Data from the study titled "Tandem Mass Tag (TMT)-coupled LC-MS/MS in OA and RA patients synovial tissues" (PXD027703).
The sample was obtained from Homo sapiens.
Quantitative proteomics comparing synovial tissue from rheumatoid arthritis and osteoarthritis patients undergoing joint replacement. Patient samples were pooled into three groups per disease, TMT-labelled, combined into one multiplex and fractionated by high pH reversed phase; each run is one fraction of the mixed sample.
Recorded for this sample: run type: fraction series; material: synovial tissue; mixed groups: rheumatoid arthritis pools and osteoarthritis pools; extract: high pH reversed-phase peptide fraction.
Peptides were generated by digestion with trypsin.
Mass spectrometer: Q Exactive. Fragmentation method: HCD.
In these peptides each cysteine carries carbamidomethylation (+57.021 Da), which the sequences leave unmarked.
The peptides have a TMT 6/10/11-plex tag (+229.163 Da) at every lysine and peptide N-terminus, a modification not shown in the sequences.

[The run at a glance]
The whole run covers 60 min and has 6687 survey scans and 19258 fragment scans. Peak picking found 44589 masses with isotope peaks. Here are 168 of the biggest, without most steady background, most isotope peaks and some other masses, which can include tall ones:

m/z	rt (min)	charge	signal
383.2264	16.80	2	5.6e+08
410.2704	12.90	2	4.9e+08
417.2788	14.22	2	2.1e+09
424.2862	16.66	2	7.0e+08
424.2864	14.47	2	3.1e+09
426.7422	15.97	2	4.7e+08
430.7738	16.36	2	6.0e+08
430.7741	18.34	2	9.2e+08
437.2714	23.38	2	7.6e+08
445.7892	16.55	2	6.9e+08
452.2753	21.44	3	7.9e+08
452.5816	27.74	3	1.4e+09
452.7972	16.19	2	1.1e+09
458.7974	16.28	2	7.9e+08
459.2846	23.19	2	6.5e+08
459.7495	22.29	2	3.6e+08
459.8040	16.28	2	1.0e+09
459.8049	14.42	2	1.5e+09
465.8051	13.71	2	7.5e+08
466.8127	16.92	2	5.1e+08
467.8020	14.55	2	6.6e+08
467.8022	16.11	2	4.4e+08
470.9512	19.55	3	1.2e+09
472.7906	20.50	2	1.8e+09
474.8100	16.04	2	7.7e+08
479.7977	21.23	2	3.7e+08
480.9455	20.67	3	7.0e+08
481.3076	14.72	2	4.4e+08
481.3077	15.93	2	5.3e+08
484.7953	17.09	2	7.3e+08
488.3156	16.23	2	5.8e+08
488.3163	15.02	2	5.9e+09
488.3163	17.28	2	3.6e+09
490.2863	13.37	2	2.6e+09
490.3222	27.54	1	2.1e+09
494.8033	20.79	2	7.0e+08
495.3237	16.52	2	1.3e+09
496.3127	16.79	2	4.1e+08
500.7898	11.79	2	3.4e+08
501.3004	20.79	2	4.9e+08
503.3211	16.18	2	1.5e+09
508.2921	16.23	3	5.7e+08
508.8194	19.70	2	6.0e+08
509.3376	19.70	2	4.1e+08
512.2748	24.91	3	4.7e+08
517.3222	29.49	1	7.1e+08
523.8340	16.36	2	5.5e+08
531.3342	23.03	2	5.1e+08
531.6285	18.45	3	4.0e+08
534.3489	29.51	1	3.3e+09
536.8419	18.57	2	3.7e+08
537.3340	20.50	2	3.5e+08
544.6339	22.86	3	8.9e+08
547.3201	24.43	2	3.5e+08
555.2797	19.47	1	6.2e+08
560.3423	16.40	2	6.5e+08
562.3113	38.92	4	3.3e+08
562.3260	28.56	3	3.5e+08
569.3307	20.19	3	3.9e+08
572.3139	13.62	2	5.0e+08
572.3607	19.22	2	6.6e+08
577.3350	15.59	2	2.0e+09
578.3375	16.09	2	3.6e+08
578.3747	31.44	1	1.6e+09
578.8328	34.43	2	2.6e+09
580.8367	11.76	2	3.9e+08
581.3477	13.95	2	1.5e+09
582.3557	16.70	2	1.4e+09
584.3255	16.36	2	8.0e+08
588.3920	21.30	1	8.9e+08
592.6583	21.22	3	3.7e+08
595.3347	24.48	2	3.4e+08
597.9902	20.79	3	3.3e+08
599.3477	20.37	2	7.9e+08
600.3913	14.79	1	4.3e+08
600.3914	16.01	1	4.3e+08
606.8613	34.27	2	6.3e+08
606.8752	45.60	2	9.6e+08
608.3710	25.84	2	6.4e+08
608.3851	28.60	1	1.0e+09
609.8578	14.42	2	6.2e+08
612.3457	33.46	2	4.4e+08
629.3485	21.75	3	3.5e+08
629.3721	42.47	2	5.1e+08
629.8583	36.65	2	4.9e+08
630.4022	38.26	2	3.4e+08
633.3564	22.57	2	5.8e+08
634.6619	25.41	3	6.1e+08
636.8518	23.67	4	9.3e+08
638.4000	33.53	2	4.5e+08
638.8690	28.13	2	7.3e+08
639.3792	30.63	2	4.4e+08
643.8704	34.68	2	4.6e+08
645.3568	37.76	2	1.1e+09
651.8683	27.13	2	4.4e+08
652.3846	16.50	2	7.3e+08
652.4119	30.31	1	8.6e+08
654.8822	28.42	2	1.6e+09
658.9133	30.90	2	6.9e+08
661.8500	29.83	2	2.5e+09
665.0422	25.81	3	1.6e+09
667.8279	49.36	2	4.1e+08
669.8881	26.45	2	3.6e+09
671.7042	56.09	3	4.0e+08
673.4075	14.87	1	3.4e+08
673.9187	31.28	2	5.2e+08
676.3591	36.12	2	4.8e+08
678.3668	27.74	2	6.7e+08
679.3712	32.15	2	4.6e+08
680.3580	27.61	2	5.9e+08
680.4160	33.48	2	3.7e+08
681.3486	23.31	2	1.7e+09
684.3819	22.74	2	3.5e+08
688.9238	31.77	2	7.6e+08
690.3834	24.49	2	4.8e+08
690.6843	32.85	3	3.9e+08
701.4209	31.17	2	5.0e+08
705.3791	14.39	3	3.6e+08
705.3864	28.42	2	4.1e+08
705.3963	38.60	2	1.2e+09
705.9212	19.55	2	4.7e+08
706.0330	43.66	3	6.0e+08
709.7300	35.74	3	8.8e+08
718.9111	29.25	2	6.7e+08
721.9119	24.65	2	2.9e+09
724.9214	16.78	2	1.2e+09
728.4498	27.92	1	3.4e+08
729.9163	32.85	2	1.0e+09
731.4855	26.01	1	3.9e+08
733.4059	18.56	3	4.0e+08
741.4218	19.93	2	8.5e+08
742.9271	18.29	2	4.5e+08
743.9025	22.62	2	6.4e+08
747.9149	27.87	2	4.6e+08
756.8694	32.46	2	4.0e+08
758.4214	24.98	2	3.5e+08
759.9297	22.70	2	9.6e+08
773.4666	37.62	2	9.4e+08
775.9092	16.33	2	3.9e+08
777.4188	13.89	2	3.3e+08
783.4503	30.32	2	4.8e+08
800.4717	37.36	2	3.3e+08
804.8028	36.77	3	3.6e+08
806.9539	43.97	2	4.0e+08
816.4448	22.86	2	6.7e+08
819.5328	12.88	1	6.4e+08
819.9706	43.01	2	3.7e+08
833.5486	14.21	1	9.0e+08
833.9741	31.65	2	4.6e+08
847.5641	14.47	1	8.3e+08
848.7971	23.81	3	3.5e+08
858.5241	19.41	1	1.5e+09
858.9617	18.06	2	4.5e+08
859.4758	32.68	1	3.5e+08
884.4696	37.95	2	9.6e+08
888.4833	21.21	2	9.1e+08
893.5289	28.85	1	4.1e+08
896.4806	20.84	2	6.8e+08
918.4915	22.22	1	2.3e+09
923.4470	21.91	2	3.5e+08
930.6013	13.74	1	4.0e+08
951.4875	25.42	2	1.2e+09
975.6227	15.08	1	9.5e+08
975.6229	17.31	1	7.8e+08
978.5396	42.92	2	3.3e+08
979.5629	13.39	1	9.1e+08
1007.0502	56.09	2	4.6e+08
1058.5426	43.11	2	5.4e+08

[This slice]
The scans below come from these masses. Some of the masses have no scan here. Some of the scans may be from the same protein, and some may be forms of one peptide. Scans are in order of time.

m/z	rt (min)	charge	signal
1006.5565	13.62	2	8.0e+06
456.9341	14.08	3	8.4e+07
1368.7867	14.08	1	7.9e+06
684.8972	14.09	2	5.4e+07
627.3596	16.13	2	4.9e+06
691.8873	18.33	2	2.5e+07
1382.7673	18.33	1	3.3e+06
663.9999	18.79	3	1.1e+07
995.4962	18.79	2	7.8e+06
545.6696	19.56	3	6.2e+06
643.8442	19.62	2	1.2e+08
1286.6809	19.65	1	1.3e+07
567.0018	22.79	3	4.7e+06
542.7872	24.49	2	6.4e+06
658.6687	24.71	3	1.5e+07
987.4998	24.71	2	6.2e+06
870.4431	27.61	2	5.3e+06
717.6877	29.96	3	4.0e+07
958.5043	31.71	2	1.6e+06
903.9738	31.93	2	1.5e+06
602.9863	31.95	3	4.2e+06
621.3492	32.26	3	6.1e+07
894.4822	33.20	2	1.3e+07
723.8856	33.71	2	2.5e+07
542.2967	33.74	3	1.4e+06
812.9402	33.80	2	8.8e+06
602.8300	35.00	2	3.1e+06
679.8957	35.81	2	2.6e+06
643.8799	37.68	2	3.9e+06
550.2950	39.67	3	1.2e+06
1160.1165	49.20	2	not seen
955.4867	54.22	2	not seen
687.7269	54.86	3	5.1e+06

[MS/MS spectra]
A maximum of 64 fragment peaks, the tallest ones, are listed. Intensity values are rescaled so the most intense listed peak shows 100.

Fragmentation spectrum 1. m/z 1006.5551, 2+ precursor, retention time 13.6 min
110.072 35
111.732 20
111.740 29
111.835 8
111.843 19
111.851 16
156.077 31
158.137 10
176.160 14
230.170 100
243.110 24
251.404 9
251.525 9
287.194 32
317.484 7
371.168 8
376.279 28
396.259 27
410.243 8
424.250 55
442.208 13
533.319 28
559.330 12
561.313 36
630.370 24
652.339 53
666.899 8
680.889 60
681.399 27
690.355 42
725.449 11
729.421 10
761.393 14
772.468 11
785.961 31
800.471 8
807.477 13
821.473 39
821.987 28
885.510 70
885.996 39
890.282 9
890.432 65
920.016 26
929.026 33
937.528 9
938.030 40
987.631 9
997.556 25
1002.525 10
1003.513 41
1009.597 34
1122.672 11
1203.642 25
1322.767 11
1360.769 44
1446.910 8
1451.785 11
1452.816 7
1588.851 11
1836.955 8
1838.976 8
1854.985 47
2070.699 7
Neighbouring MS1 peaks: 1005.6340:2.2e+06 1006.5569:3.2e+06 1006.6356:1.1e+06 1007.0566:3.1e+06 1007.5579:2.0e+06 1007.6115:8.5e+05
Labelled peaks: 156.077 y1 | 243.110 y2 | 371.168 y3 | 442.208 y4 | 652.339 y6 | 1009.597 y7 | 1122.672 y8 | 1322.767 y10 | 1451.785 y11 | 1588.851 y12 | 287.194 b1 | 424.250 b2 | 561.313 b3 | 690.355 b4 | 761.393 b5 | 890.432 b6 | 1003.513 b7 | 1360.769 b8 | 680.889 b8++ | 729.421 b9++ | 785.961 b10++ | 821.473 b11++ | 885.510 b12++ | 929.026 b13++ | 920.016 b13-H2O++ | 396.259 a2 | 533.319 a3 | 997.556 parent-H2O++ | 410.243 internal-PLAQ | 110.072 imm H | 230.170 cleaved tag
Best match: GHHEAEIKPLAQSH - likely; else GHHEAELKPLAQSH - unlikely
Leucine and isoleucine cannot be told apart here.
From: Myoglobin (MB, P02144)

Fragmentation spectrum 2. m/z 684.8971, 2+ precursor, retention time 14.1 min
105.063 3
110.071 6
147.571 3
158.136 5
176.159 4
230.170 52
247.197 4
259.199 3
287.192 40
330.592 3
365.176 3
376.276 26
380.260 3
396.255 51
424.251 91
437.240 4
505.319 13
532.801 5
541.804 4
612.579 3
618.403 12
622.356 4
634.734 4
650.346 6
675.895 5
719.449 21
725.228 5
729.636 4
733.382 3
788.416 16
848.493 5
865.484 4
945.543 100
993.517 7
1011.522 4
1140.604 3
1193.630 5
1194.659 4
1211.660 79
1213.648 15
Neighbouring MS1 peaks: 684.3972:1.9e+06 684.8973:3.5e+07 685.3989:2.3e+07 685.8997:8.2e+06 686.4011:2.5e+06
Labelled peaks: 376.276 y1 | 505.319 y2 | 618.403 y3 | 719.449 y4 | 848.493 y5 | 945.543 y6 | 541.804 y7++ | 287.192 b1 | 424.251 b2 | 650.346 b4 | 993.517 b7 | 532.801 y7-H2O++ | 733.382 b5-H2O | 259.199 a1 | 396.255 a2 | 675.895 parent-H2O++ | 110.071 imm H | 230.170 cleaved tag
Best match: GHPETLEK - confident
From: Myoglobin (MB, P02144)

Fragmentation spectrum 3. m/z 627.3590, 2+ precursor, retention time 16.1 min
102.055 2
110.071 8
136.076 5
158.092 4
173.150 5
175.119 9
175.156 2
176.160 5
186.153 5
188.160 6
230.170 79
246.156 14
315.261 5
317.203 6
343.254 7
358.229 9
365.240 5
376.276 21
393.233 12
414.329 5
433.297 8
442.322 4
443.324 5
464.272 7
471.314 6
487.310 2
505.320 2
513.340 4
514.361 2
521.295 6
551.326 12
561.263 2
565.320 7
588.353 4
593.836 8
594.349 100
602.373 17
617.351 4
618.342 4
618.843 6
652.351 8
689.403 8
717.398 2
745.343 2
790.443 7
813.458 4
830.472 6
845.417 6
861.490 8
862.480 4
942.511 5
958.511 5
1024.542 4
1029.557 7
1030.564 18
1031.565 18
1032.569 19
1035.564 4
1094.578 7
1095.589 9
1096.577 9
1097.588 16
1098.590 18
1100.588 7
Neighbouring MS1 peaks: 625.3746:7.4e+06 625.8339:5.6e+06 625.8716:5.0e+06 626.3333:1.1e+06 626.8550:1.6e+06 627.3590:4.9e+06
Labelled peaks: 376.276 y1 | 505.320 y2 | 602.373 y3 | 689.403 y4 | 861.490 y6 | 393.233 b1 | 464.272 b2 | 565.320 b3 | 652.351 b4 | 487.310 y2-H2O | 365.240 a1 | 618.843 parent-NH3++ | 102.055 imm E | 136.076 imm Y | 230.170 cleaved tag
Best match: YATSPEK - confident
From: Aggrecan core protein (ACAN, P16112)

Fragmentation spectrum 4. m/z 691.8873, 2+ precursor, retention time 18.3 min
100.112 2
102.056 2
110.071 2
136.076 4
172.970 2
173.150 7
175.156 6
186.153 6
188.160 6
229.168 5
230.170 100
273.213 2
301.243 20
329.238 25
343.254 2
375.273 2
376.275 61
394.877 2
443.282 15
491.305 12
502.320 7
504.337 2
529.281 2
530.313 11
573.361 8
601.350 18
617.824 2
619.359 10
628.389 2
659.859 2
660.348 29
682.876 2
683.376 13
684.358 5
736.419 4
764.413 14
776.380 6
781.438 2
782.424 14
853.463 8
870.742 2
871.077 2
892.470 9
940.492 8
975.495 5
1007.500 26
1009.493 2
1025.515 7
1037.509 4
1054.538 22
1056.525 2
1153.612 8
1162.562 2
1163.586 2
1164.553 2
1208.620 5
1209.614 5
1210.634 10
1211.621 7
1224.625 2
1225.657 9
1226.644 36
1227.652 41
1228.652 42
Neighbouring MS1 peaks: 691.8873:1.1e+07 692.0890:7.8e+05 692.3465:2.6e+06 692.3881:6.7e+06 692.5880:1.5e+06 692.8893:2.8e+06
Labelled peaks: 376.275 y1 | 491.305 y2 | 619.359 y3 | 782.424 y4 | 853.463 y5 | 940.492 y6 | 1054.538 y7 | 329.238 b1 | 443.282 b2 | 530.313 b3 | 601.350 b4 | 764.413 b5 | 892.470 b6 | 1007.500 b7 | 1037.509 y7-NH3 | 301.243 a1 | 502.320 a3 | 736.419 a5 | 682.876 parent-H2O++ | 683.376 parent-NH3++ | 136.076 imm Y | 230.170 cleaved tag
Best match: VNSAYQDK - confident
From: Aggrecan core protein (ACAN, P16112)

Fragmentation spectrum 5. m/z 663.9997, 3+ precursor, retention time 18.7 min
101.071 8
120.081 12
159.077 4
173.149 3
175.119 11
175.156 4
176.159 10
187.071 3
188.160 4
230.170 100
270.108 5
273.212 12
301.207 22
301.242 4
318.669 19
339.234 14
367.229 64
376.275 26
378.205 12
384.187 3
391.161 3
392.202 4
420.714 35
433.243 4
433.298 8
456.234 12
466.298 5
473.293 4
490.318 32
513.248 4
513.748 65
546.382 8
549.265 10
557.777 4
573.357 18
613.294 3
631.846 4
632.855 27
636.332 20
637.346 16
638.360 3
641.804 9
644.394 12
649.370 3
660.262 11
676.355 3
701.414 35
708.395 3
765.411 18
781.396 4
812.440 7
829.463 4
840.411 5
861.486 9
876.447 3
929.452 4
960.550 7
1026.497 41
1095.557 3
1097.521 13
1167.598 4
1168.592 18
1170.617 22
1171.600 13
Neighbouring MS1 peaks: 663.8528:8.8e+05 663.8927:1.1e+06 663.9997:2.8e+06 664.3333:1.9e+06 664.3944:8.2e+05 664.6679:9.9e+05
Labelled peaks: 376.275 y1 | 490.318 y2 | 637.346 y3 | 708.395 y4 | 765.411 y5 | 367.229 b1 | 636.332 b4 | 318.669 b4++ | 392.202 b5++ | 840.411 b6 | 420.714 b6++ | 456.234 b7++ | 1026.497 b8 | 513.748 b8++ | 1097.521 b9 | 549.265 b9++ | 613.294 b10++ | 641.804 b11++ | 473.293 y2-NH3 | 573.357 y3-CH4SO | 644.394 y4-CH4SO | 701.414 y5-CH4SO | 876.447 y6-NH3 | 339.234 a1 | 159.077 internal-AD-CO | 187.071 internal-AD | 270.108 internal-PGD | 391.161 internal-DFGA | 101.071 imm Q | 120.081 imm F | 230.170 cleaved tag
Best match: HPGDFGADAQGAM(+15.99)NK - confident
From: Myoglobin (MB, P02144)

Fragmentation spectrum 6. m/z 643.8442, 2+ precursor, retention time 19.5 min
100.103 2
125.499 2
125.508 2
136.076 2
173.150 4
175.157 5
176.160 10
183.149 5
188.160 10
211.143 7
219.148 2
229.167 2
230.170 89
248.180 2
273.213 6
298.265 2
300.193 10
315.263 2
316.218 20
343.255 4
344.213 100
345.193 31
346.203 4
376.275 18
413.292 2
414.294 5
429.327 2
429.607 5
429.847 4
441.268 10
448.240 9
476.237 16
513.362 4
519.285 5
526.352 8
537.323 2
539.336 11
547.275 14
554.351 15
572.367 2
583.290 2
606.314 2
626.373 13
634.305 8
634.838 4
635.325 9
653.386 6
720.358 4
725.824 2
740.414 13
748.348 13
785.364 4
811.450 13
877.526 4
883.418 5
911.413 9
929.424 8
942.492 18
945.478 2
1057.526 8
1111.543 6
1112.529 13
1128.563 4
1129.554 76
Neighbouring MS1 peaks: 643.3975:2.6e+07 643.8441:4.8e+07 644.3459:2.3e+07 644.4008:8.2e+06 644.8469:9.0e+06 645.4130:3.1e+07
Labelled peaks: 376.275 y1 | 539.336 y2 | 653.386 y3 | 740.414 y4 | 811.450 y5 | 942.492 y6 | 345.193 b1 | 476.237 b2 | 547.275 b3 | 634.305 b4 | 748.348 b5 | 911.413 b6 | 448.240 a2 | 606.314 a4 | 720.358 a5 | 883.418 a6 | 634.838 parent-H2O++ | 635.325 parent-NH3++ | 136.076 imm Y | 230.170 cleaved tag
Best match: DMASNYK - confident
From: Myoglobin (MB, P02144)

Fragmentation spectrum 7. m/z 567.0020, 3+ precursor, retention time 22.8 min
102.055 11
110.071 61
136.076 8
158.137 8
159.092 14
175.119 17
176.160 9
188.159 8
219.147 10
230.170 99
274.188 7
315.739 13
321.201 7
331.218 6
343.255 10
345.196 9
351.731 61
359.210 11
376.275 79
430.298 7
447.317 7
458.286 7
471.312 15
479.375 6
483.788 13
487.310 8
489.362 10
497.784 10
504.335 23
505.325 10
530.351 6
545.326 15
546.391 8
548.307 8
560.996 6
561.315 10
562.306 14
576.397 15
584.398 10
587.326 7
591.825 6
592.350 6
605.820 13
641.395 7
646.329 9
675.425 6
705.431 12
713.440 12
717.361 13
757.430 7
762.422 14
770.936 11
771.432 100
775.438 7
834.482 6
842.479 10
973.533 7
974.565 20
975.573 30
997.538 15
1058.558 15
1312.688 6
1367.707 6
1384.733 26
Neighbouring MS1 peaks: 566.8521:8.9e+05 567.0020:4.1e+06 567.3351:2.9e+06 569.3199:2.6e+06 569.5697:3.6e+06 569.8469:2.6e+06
Labelled peaks: 376.275 y1 | 489.362 y2 | 576.397 y3 | 705.431 y4 | 834.482 y5 | 997.538 y6 | 351.731 b2++ | 497.784 b4++ | 562.306 b5++ | 605.820 b6++ | 560.996 parent-H2O+++ | 102.055 imm E | 136.076 imm Y | 230.170 cleaved tag
Best match: KDYEESIK - confident
From: Nebulin (NEB, P20929)

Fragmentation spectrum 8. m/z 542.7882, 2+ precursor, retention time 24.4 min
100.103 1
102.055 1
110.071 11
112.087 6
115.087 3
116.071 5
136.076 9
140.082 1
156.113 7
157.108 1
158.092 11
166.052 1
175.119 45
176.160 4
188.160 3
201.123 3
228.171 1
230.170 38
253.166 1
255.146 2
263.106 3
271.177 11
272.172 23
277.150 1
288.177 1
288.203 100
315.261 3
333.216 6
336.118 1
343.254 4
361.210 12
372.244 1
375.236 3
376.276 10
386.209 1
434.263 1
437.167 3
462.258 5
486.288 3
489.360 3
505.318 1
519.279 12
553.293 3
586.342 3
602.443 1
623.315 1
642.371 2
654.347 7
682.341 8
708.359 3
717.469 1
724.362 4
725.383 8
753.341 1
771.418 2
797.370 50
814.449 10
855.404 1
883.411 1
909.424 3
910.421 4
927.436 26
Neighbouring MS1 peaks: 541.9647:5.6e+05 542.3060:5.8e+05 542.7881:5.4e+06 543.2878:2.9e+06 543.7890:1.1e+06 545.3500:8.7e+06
Labelled peaks: 175.119 y1 | 288.203 y2 | 623.315 y5 | 724.362 y6 | 361.210 b1 | 462.258 b2 | 519.279 b3 | 682.341 b4 | 797.370 b5 | 157.108 y1-H2O | 158.092 y1-NH3 | 271.177 y2-NH3 | 333.216 a1 | 434.263 a2 | 654.347 a4 | 336.118 internal-GYD | 437.167 internal-TGYD | 112.087 imm R-NH3 | 136.076 imm Y | 230.170 cleaved tag
Best match: MTGYDLR - confident
From: Nebulin (NEB, P20929)

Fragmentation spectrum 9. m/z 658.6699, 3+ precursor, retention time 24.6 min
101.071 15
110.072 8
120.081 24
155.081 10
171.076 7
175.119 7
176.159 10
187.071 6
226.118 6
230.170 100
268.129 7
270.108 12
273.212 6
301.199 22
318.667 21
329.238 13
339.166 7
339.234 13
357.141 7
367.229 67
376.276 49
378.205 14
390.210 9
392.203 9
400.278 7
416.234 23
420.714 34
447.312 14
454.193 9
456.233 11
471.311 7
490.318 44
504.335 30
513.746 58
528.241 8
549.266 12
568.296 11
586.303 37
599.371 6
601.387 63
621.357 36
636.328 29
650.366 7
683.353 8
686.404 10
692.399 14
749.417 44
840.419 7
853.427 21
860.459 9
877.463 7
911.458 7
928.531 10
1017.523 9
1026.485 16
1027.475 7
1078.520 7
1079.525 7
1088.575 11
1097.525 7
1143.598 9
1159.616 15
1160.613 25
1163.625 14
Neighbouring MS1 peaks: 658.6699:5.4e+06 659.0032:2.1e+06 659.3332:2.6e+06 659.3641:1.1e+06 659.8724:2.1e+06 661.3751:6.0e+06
Relative to scan 5, this peptide measures about 15.99 Da lighter. Recurring here: that scan's b6++, b7++, b8, b8++, b9, b9++, y1 and y2. Shifted by that mass: scan 5's y3 to 621.357, y4 to 692.399, y5 to 749.417.
Labelled peaks: 376.276 y1 | 490.318 y2 | 621.357 y3 | 692.399 y4 | 749.417 y5 | 367.229 b1 | 636.328 b4 | 318.667 b4++ | 392.203 b5++ | 840.419 b6 | 420.714 b6++ | 911.458 b7 | 456.233 b7++ | 1026.485 b8 | 513.746 b8++ | 1097.525 b9 | 549.266 b9++ | 339.234 a1 | 155.081 internal-PG | 187.071 internal-AD | 270.108 internal-PGD | 101.071 imm Q | 110.072 imm H | 120.081 imm F | 230.170 cleaved tag
Best match: HPGDFGADAQGAMNK - confident
From: Myoglobin (MB, P02144)

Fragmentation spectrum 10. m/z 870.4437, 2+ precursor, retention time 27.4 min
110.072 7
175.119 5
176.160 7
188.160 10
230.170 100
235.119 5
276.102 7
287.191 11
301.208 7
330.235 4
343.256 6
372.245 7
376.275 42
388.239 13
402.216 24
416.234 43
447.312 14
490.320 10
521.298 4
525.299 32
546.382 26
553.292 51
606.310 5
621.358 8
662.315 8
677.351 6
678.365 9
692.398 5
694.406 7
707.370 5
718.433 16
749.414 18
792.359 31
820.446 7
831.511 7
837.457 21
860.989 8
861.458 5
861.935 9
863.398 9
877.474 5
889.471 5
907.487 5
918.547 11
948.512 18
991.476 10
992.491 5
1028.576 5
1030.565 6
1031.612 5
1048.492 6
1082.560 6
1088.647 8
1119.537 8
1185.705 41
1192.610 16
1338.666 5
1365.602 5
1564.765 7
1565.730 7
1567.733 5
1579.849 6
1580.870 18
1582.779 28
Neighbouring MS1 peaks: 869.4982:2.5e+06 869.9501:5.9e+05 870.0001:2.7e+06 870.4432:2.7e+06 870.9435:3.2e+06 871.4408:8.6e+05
Relative to scan 9, the neutral mass is about 234.12 Da lighter. Shared peaks include scan 9's y1, y2, y3, y4 and y5. Moved by the same mass: scan 9's b4 to 402.216 (b2 here), b6 to 606.310 (b4 here), b7 to 677.351 (b5 here), b8 to 792.359 (b6 here), b9 to 863.398 (b7 here).
Labelled peaks: 376.275 y1 | 490.320 y2 | 621.358 y3 | 692.398 y4 | 749.414 y5 | 877.474 y6 | 948.512 y7 | 1338.666 y11 | 287.191 b1 | 402.216 b2 | 606.310 b4 | 677.351 b5 | 792.359 b6 | 863.398 b7 | 991.476 b8 | 1048.492 b9 | 1119.537 b10 | 521.298 a3 | 861.935 parent-NH3++ | 230.170 cleaved tag
Best match: GDFGADAQGAMNK - confident
From: Myoglobin (MB, P02144)

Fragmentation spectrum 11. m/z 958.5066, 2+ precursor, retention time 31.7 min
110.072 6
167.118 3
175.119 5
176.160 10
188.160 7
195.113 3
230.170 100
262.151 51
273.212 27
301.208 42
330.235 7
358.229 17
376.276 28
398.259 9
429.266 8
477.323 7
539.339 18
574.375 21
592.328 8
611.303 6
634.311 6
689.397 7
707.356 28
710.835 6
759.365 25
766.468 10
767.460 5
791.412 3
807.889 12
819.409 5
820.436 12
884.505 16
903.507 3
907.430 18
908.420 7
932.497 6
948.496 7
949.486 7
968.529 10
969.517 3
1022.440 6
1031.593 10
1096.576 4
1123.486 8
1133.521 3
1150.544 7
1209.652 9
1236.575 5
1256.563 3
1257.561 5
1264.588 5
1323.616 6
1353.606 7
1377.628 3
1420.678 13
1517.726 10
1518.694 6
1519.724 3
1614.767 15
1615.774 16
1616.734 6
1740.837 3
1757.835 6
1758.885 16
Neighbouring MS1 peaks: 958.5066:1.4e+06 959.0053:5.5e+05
Labelled peaks: 376.276 y1 | 539.339 y2 | 766.468 y4 | 968.529 y6 | 1096.576 y7 | 1209.652 y8 | 358.229 b1 | 429.266 b2 | 592.328 b3 | 707.356 b4 | 820.436 b5 | 948.496 b6 | 1150.544 b8 | 1264.588 b9 | 1133.521 b8-NH3 | 330.235 a1 | 230.170 cleaved tag
Best match: QAYDLQSDNLYK - possible; else QAYDLQSDNIYK - possible
Leucine and isoleucine cannot be told apart here.
From: Nebulin (NEB, P20929)

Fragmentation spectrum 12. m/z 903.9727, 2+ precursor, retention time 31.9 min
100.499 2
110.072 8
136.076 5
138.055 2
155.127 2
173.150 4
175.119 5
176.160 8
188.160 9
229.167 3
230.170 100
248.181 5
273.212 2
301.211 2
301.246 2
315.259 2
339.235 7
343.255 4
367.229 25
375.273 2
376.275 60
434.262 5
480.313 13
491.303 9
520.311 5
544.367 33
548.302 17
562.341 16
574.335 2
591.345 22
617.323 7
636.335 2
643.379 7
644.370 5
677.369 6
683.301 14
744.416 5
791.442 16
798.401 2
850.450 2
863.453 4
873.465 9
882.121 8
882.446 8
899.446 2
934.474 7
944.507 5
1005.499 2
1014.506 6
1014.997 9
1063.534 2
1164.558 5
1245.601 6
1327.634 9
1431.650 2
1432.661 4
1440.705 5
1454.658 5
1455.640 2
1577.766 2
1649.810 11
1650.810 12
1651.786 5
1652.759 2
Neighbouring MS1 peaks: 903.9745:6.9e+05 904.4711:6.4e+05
Labelled peaks: 376.275 y1 | 491.303 y2 | 562.341 y3 | 677.369 y4 | 863.453 y5 | 934.474 y6 | 1063.534 y7 | 1164.558 y8 | 1327.634 y9 | 1440.705 y10 | 367.229 b1 | 480.313 b2 | 643.379 b3 | 744.416 b4 | 873.465 b5 | 944.507 b6 | 1245.601 b8 | 1431.650 b10 | 339.235 a1 | 110.072 imm H | 136.076 imm Y | 230.170 cleaved tag
Best match: HLYTEAWDADK - confident
From: Nebulin (NEB, P20929)

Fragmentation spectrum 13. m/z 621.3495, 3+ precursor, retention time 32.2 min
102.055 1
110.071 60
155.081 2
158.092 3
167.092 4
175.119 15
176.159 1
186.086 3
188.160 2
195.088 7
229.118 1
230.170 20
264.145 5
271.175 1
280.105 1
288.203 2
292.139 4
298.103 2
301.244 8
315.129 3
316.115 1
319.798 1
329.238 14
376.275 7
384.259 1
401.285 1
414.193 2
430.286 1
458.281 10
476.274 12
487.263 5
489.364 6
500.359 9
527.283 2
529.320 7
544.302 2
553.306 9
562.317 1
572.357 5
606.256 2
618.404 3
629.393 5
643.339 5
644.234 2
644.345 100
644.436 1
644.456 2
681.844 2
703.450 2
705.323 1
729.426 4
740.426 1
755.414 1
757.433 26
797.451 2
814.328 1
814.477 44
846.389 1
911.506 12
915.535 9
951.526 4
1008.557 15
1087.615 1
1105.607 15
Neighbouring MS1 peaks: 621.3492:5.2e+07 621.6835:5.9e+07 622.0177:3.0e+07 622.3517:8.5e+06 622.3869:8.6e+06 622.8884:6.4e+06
Labelled peaks: 175.119 y1 | 288.203 y2 | 401.285 y3 | 500.359 y4 | 629.393 y5 | 814.477 y7 | 951.526 y8 | 476.274 y8++ | 1008.557 y9 | 1105.607 y10 | 329.238 b1 | 458.281 b2 | 529.320 b3 | 644.345 b4 | 757.433 b5 | 911.506 b7 | 553.306 b9++ | 681.844 b11++ | 158.092 y1-NH3 | 271.175 y2-NH3 | 384.259 y3-NH3 | 740.426 y6-NH3 | 797.451 y7-NH3 | 1087.615 y10-H2O | 544.302 y10-H2O++ | 301.244 a1 | 430.286 a2 | 155.081 internal-PG | 167.092 internal-GH-CO | 186.086 internal-GQ | 195.088 internal-GH | 229.118 internal-DI | 292.139 internal-PGH | 298.103 internal-EAD-H2O | 315.129 internal-GQE | 316.115 internal-EAD | 102.055 imm E | 110.071 imm H | 230.170 cleaved tag
Best match: VEADIPGHGQEVLIR - confident
From: Myoglobin (MB, P02144)

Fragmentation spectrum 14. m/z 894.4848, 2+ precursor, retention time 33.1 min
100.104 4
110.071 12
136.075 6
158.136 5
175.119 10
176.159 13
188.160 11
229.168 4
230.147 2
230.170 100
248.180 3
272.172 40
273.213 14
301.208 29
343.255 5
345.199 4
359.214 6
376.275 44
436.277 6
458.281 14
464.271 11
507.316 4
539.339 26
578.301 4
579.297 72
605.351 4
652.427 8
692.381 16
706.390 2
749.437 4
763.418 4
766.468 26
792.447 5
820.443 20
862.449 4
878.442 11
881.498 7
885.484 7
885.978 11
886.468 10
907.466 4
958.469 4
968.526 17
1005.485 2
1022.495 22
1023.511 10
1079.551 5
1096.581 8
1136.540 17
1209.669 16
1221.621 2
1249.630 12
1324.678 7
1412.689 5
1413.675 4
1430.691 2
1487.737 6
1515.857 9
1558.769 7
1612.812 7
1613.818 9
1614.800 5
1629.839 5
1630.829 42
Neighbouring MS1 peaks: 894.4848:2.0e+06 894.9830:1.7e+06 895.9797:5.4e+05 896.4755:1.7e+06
Labelled peaks: 376.275 y1 | 539.339 y2 | 652.427 y3 | 766.468 y4 | 881.498 y5 | 968.526 y6 | 1096.581 y7 | 1209.669 y8 | 1324.678 y9 | 301.208 b1 | 464.271 b2 | 579.297 b3 | 692.381 b4 | 820.443 b5 | 907.466 b6 | 1022.495 b7 | 1136.540 b8 | 1249.630 b9 | 1412.689 b10 | 749.437 y4-NH3 | 1079.551 y7-NH3 | 1005.485 b7-NH3 | 273.213 a1 | 436.277 a2 | 792.447 a5 | 885.484 parent-H2O++ | 885.978 parent-NH3++ | 136.075 imm Y | 230.170 cleaved tag
Best match: AYDLQSDNLYK - possible; else AYDLQSDNIYK - possible
Leucine and isoleucine cannot be told apart here.
From: Nebulin (NEB, P20929)

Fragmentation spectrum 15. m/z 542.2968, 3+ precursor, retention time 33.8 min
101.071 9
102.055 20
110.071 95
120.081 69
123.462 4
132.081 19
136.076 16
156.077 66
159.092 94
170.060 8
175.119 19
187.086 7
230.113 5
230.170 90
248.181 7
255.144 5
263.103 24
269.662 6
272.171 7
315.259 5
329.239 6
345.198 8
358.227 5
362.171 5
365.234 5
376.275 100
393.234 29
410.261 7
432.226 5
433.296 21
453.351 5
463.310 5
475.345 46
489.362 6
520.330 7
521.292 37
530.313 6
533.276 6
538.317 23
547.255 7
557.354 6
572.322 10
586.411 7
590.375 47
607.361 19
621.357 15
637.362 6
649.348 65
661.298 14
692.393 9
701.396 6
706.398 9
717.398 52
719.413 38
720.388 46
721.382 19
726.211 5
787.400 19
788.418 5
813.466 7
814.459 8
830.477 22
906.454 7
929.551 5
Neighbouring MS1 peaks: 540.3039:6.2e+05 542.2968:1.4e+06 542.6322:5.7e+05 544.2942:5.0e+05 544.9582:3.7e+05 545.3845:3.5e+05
Labelled peaks: 376.275 y1 | 475.345 y2 | 590.375 y3 | 719.413 y4 | 393.234 b1 | 521.292 b2 | 649.348 b3 | 720.388 b4 | 701.396 y4-H2O | 365.234 a1 | 621.357 a3 | 692.393 a4 | 101.071 imm Q | 102.055 imm E | 136.076 imm Y | 159.092 imm W | 230.170 cleaved tag
Best match: YQQAWEDVK - confident
From: Nebulin (NEB, P20929)

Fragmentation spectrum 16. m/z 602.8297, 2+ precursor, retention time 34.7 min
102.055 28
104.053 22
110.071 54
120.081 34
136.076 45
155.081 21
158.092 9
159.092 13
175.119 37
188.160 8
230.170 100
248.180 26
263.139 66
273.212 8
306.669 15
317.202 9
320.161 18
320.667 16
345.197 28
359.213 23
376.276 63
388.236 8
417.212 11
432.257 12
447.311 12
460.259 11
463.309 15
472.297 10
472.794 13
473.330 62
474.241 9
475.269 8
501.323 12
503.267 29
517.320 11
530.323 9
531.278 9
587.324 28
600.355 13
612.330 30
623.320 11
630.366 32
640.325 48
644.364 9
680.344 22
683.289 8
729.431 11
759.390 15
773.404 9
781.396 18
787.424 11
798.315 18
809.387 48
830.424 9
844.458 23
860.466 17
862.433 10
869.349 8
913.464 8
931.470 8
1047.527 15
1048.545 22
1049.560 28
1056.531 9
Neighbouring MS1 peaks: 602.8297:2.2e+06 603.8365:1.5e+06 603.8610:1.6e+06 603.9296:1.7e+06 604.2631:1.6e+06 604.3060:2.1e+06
Labelled peaks: 175.119 y1 | 432.257 y4 | 860.466 y7 | 345.197 b1 | 531.278 b2 | 644.364 b3 | 773.404 b4 | 830.424 b5 | 931.470 b6 | 158.092 y1-NH3 | 913.464 b6-H2O | 317.202 a1 | 102.055 imm E | 159.092 imm W | 230.170 cleaved tag
Best match: DWLEGTVR - probable
From: Neutrophil cytosol factor 4 (NCF4, Q15080)

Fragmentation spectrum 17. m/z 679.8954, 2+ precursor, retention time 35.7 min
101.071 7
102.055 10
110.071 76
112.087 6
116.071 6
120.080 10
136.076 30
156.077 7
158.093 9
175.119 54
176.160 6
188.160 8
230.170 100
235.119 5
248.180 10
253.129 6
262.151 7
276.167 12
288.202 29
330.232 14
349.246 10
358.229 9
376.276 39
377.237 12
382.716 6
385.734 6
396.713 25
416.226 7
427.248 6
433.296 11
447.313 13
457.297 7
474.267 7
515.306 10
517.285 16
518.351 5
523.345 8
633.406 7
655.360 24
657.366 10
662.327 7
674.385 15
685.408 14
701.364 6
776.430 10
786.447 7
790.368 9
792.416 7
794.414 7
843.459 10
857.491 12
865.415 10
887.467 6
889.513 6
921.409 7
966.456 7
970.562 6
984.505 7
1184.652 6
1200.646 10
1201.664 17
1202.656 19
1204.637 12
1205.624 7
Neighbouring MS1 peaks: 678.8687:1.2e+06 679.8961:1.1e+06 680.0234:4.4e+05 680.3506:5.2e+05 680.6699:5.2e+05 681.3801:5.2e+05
Labelled peaks: 175.119 y1 | 674.385 y6 | 457.297 b3 | 685.408 b5 | 786.447 b6 | 857.491 b7 | 970.562 b8 | 1184.652 b10 | 158.093 y1-NH3 | 657.366 y6-NH3 | 112.087 imm R-NH3 | 230.170 cleaved tag
Best match: GGILDTAIVDR - confident
From: Proteasomal ATPase-associated factor 1 (PAAF1, Q9BRP4)

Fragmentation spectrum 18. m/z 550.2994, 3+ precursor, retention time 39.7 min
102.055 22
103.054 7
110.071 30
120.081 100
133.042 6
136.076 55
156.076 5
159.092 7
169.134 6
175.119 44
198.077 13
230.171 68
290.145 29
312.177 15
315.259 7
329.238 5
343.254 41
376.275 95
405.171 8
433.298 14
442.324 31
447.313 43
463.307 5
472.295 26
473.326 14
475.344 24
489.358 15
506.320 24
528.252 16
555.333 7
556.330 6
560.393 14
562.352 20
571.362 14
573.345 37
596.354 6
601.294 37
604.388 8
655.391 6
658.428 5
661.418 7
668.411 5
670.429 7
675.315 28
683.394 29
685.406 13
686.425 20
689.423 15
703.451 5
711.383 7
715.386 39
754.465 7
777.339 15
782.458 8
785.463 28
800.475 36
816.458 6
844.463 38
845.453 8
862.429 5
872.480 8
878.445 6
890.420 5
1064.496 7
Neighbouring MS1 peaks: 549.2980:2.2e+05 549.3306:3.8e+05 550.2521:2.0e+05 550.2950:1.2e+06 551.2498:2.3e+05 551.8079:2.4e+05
Labelled peaks: 175.119 y1 | 290.145 y2 | 405.171 y3 | 601.294 y5 | 343.254 b1 | 472.295 b2 | 573.345 b3 | 686.425 b4 | 800.475 b5 | 555.333 b3-H2O | 668.411 b4-H2O | 782.458 b5-H2O | 315.259 a1 | 658.428 a4 | 102.055 imm E | 120.081 imm F | 230.171 cleaved tag
Best match: IETLNFTPVDDR - probable
From: Nebulin (NEB, P20929)

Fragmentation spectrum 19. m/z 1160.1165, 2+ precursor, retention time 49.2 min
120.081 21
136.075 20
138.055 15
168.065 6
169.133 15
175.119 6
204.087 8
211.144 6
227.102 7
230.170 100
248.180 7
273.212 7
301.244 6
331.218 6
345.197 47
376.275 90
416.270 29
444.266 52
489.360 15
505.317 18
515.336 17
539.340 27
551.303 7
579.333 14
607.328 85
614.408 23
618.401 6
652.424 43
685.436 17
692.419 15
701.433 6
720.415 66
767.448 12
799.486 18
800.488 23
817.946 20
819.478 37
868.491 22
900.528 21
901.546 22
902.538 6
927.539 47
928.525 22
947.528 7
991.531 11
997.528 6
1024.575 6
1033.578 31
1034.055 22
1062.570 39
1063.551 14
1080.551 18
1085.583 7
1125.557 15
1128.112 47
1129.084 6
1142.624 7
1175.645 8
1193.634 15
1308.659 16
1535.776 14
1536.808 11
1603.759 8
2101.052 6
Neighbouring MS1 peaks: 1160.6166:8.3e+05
Labelled peaks: 376.275 y1 | 539.340 y2 | 652.424 y3 | 767.448 y4 | 868.491 y5 | 997.528 y6 | 345.197 b1 | 444.266 b2 | 607.328 b3 | 720.415 b4 | 819.478 b5 | 947.528 b6 | 1062.570 b7 | 1175.645 b8 | 1535.776 b11-NH3 | 416.270 a2 | 579.333 a3 | 692.419 a4 | 1128.112 parent-CH4SO++ | 136.075 imm Y | 230.170 cleaved tag
Best match: DVYIVQDLM(+15.99)ETDLYK - confident
From: Mitogen-activated protein kinase 3 (MAPK3, P27361) (or a close relative)

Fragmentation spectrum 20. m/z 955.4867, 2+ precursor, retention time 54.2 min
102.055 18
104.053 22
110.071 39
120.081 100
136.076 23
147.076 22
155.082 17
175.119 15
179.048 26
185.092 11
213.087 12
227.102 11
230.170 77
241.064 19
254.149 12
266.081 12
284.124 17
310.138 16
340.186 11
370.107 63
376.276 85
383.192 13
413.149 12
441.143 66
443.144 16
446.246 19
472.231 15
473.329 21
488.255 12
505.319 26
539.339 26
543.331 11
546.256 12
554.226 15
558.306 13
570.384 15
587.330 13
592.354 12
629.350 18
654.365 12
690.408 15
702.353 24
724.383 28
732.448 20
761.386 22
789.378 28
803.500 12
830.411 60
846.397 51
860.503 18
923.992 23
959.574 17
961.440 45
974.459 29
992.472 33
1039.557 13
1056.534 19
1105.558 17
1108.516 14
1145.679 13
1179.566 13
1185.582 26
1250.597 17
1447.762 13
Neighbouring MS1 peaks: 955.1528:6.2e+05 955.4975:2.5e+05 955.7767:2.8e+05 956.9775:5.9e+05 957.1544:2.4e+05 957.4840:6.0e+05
Labelled peaks: -
Best match: none found

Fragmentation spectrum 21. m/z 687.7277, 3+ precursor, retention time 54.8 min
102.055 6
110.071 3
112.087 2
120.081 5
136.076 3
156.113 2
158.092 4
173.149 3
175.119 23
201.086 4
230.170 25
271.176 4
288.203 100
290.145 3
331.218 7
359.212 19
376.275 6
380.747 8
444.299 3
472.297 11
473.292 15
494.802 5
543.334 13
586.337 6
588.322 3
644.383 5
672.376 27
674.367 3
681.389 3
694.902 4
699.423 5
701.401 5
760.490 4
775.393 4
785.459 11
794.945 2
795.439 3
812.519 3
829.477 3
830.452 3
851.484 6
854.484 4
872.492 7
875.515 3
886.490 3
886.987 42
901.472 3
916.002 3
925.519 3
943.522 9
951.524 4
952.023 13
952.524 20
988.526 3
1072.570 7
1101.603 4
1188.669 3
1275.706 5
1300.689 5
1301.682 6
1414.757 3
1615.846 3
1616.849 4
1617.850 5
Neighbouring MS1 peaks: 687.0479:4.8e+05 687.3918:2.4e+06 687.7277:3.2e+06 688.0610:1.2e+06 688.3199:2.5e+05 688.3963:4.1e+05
Labelled peaks: 175.119 y1 | 288.203 y2 | 760.490 y4 | 380.747 y4++ | 875.515 y5 | 494.802 y6++ | 1188.669 y8 | 1275.706 y9 | 694.902 y10++ | 794.945 y12++ | 851.484 y13++ | 359.212 b1 | 472.297 b2 | 543.334 b3 | 672.376 b4 | 785.459 b5 | 872.492 b6 | 943.522 b7 | 1072.570 b8 | 1300.689 b10 | 829.477 b11++ | 886.987 b12++ | 158.092 y1-NH3 | 271.176 y2-NH3 | 854.484 b6-H2O | 925.519 b7-H2O | 331.218 a1 | 444.299 a2 | 644.383 a4 | 681.389 parent-H2O+++ | 201.086 internal-AE | 473.292 internal-DK | 588.322 internal-DKD | 701.401 internal-LDKD | 102.055 imm E | 112.087 imm R-NH3 | 230.170 cleaved tag | 795.439 y12++ M+1 | 1301.682 b10 M+1
Best match: ELAELSAELDKDLR picked at isotope +1 - confident
From: Vinexin (SORBS3, O60504)

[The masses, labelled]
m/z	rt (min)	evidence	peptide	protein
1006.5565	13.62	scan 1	GHHEAEIKPLAQSH (I or L uncertain)	MB
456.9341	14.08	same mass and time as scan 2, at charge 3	GHPETLEK	MB
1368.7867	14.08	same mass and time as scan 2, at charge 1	GHPETLEK	MB
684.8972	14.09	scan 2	GHPETLEK	MB
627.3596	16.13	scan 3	YATSPEK	ACAN
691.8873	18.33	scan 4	VNSAYQDK	ACAN
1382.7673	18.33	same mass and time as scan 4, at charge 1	VNSAYQDK	ACAN
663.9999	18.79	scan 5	HPGDFGADAQGAM(+15.99)NK	MB
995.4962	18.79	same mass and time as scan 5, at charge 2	HPGDFGADAQGAM(+15.99)NK	MB
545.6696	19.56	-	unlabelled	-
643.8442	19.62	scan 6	DMASNYK	MB
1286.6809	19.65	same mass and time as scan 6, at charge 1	DMASNYK	MB
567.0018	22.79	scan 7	KDYEESIK	NEB
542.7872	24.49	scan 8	MTGYDLR	NEB
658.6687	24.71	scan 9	HPGDFGADAQGAMNK	MB
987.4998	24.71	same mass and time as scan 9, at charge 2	HPGDFGADAQGAMNK	MB
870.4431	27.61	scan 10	GDFGADAQGAMNK	MB
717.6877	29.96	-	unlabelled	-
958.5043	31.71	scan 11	QAYDLQSDNLYK (I or L uncertain)	NEB
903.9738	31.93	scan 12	HLYTEAWDADK	NEB
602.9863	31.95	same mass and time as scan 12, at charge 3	HLYTEAWDADK	NEB
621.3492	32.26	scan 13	VEADIPGHGQEVLIR	MB
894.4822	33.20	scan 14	AYDLQSDNLYK (I or L uncertain)	NEB
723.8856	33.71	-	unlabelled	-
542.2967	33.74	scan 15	YQQAWEDVK	NEB
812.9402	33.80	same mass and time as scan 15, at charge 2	YQQAWEDVK	NEB
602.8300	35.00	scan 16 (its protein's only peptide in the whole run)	DWLEGTVR	NCF4 (rests on one peptide)
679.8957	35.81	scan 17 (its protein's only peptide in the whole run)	GGILDTAIVDR	PAAF1 (rests on one peptide)
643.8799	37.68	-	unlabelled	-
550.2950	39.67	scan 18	IETLNFTPVDDR	NEB
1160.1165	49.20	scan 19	DVYIVQDLM(+15.99)ETDLYK	MAPK3 (or a close relative)
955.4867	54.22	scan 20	unlabelled	-
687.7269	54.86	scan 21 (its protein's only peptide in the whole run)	ELAELSAELDKDLR picked at isotope +1	SORBS3 (rests on one peptide)

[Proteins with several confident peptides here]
- Scans 1, 2, 5, 6, 9, 10 and 13: 6 peptides of Myoglobin (MB, P02144). These scans cover residues 18-32, 36-43, 81-94, 120-134 and 142-148 of its 154 residues.
- Scans 3 and 4: 2 peptides of Aggrecan core protein (ACAN, P16112). These scans cover residues 96-103 and 257-263 of its 2530 residues.
- Scans 7, 8, 11, 12, 14, 15 and 18: 7 peptides of Nebulin (NEB, P20929). These scans cover residues 2645-2656, 3936-3946, 4459-4474, 5852-5863 and 7640-7647 of its 8525 residues.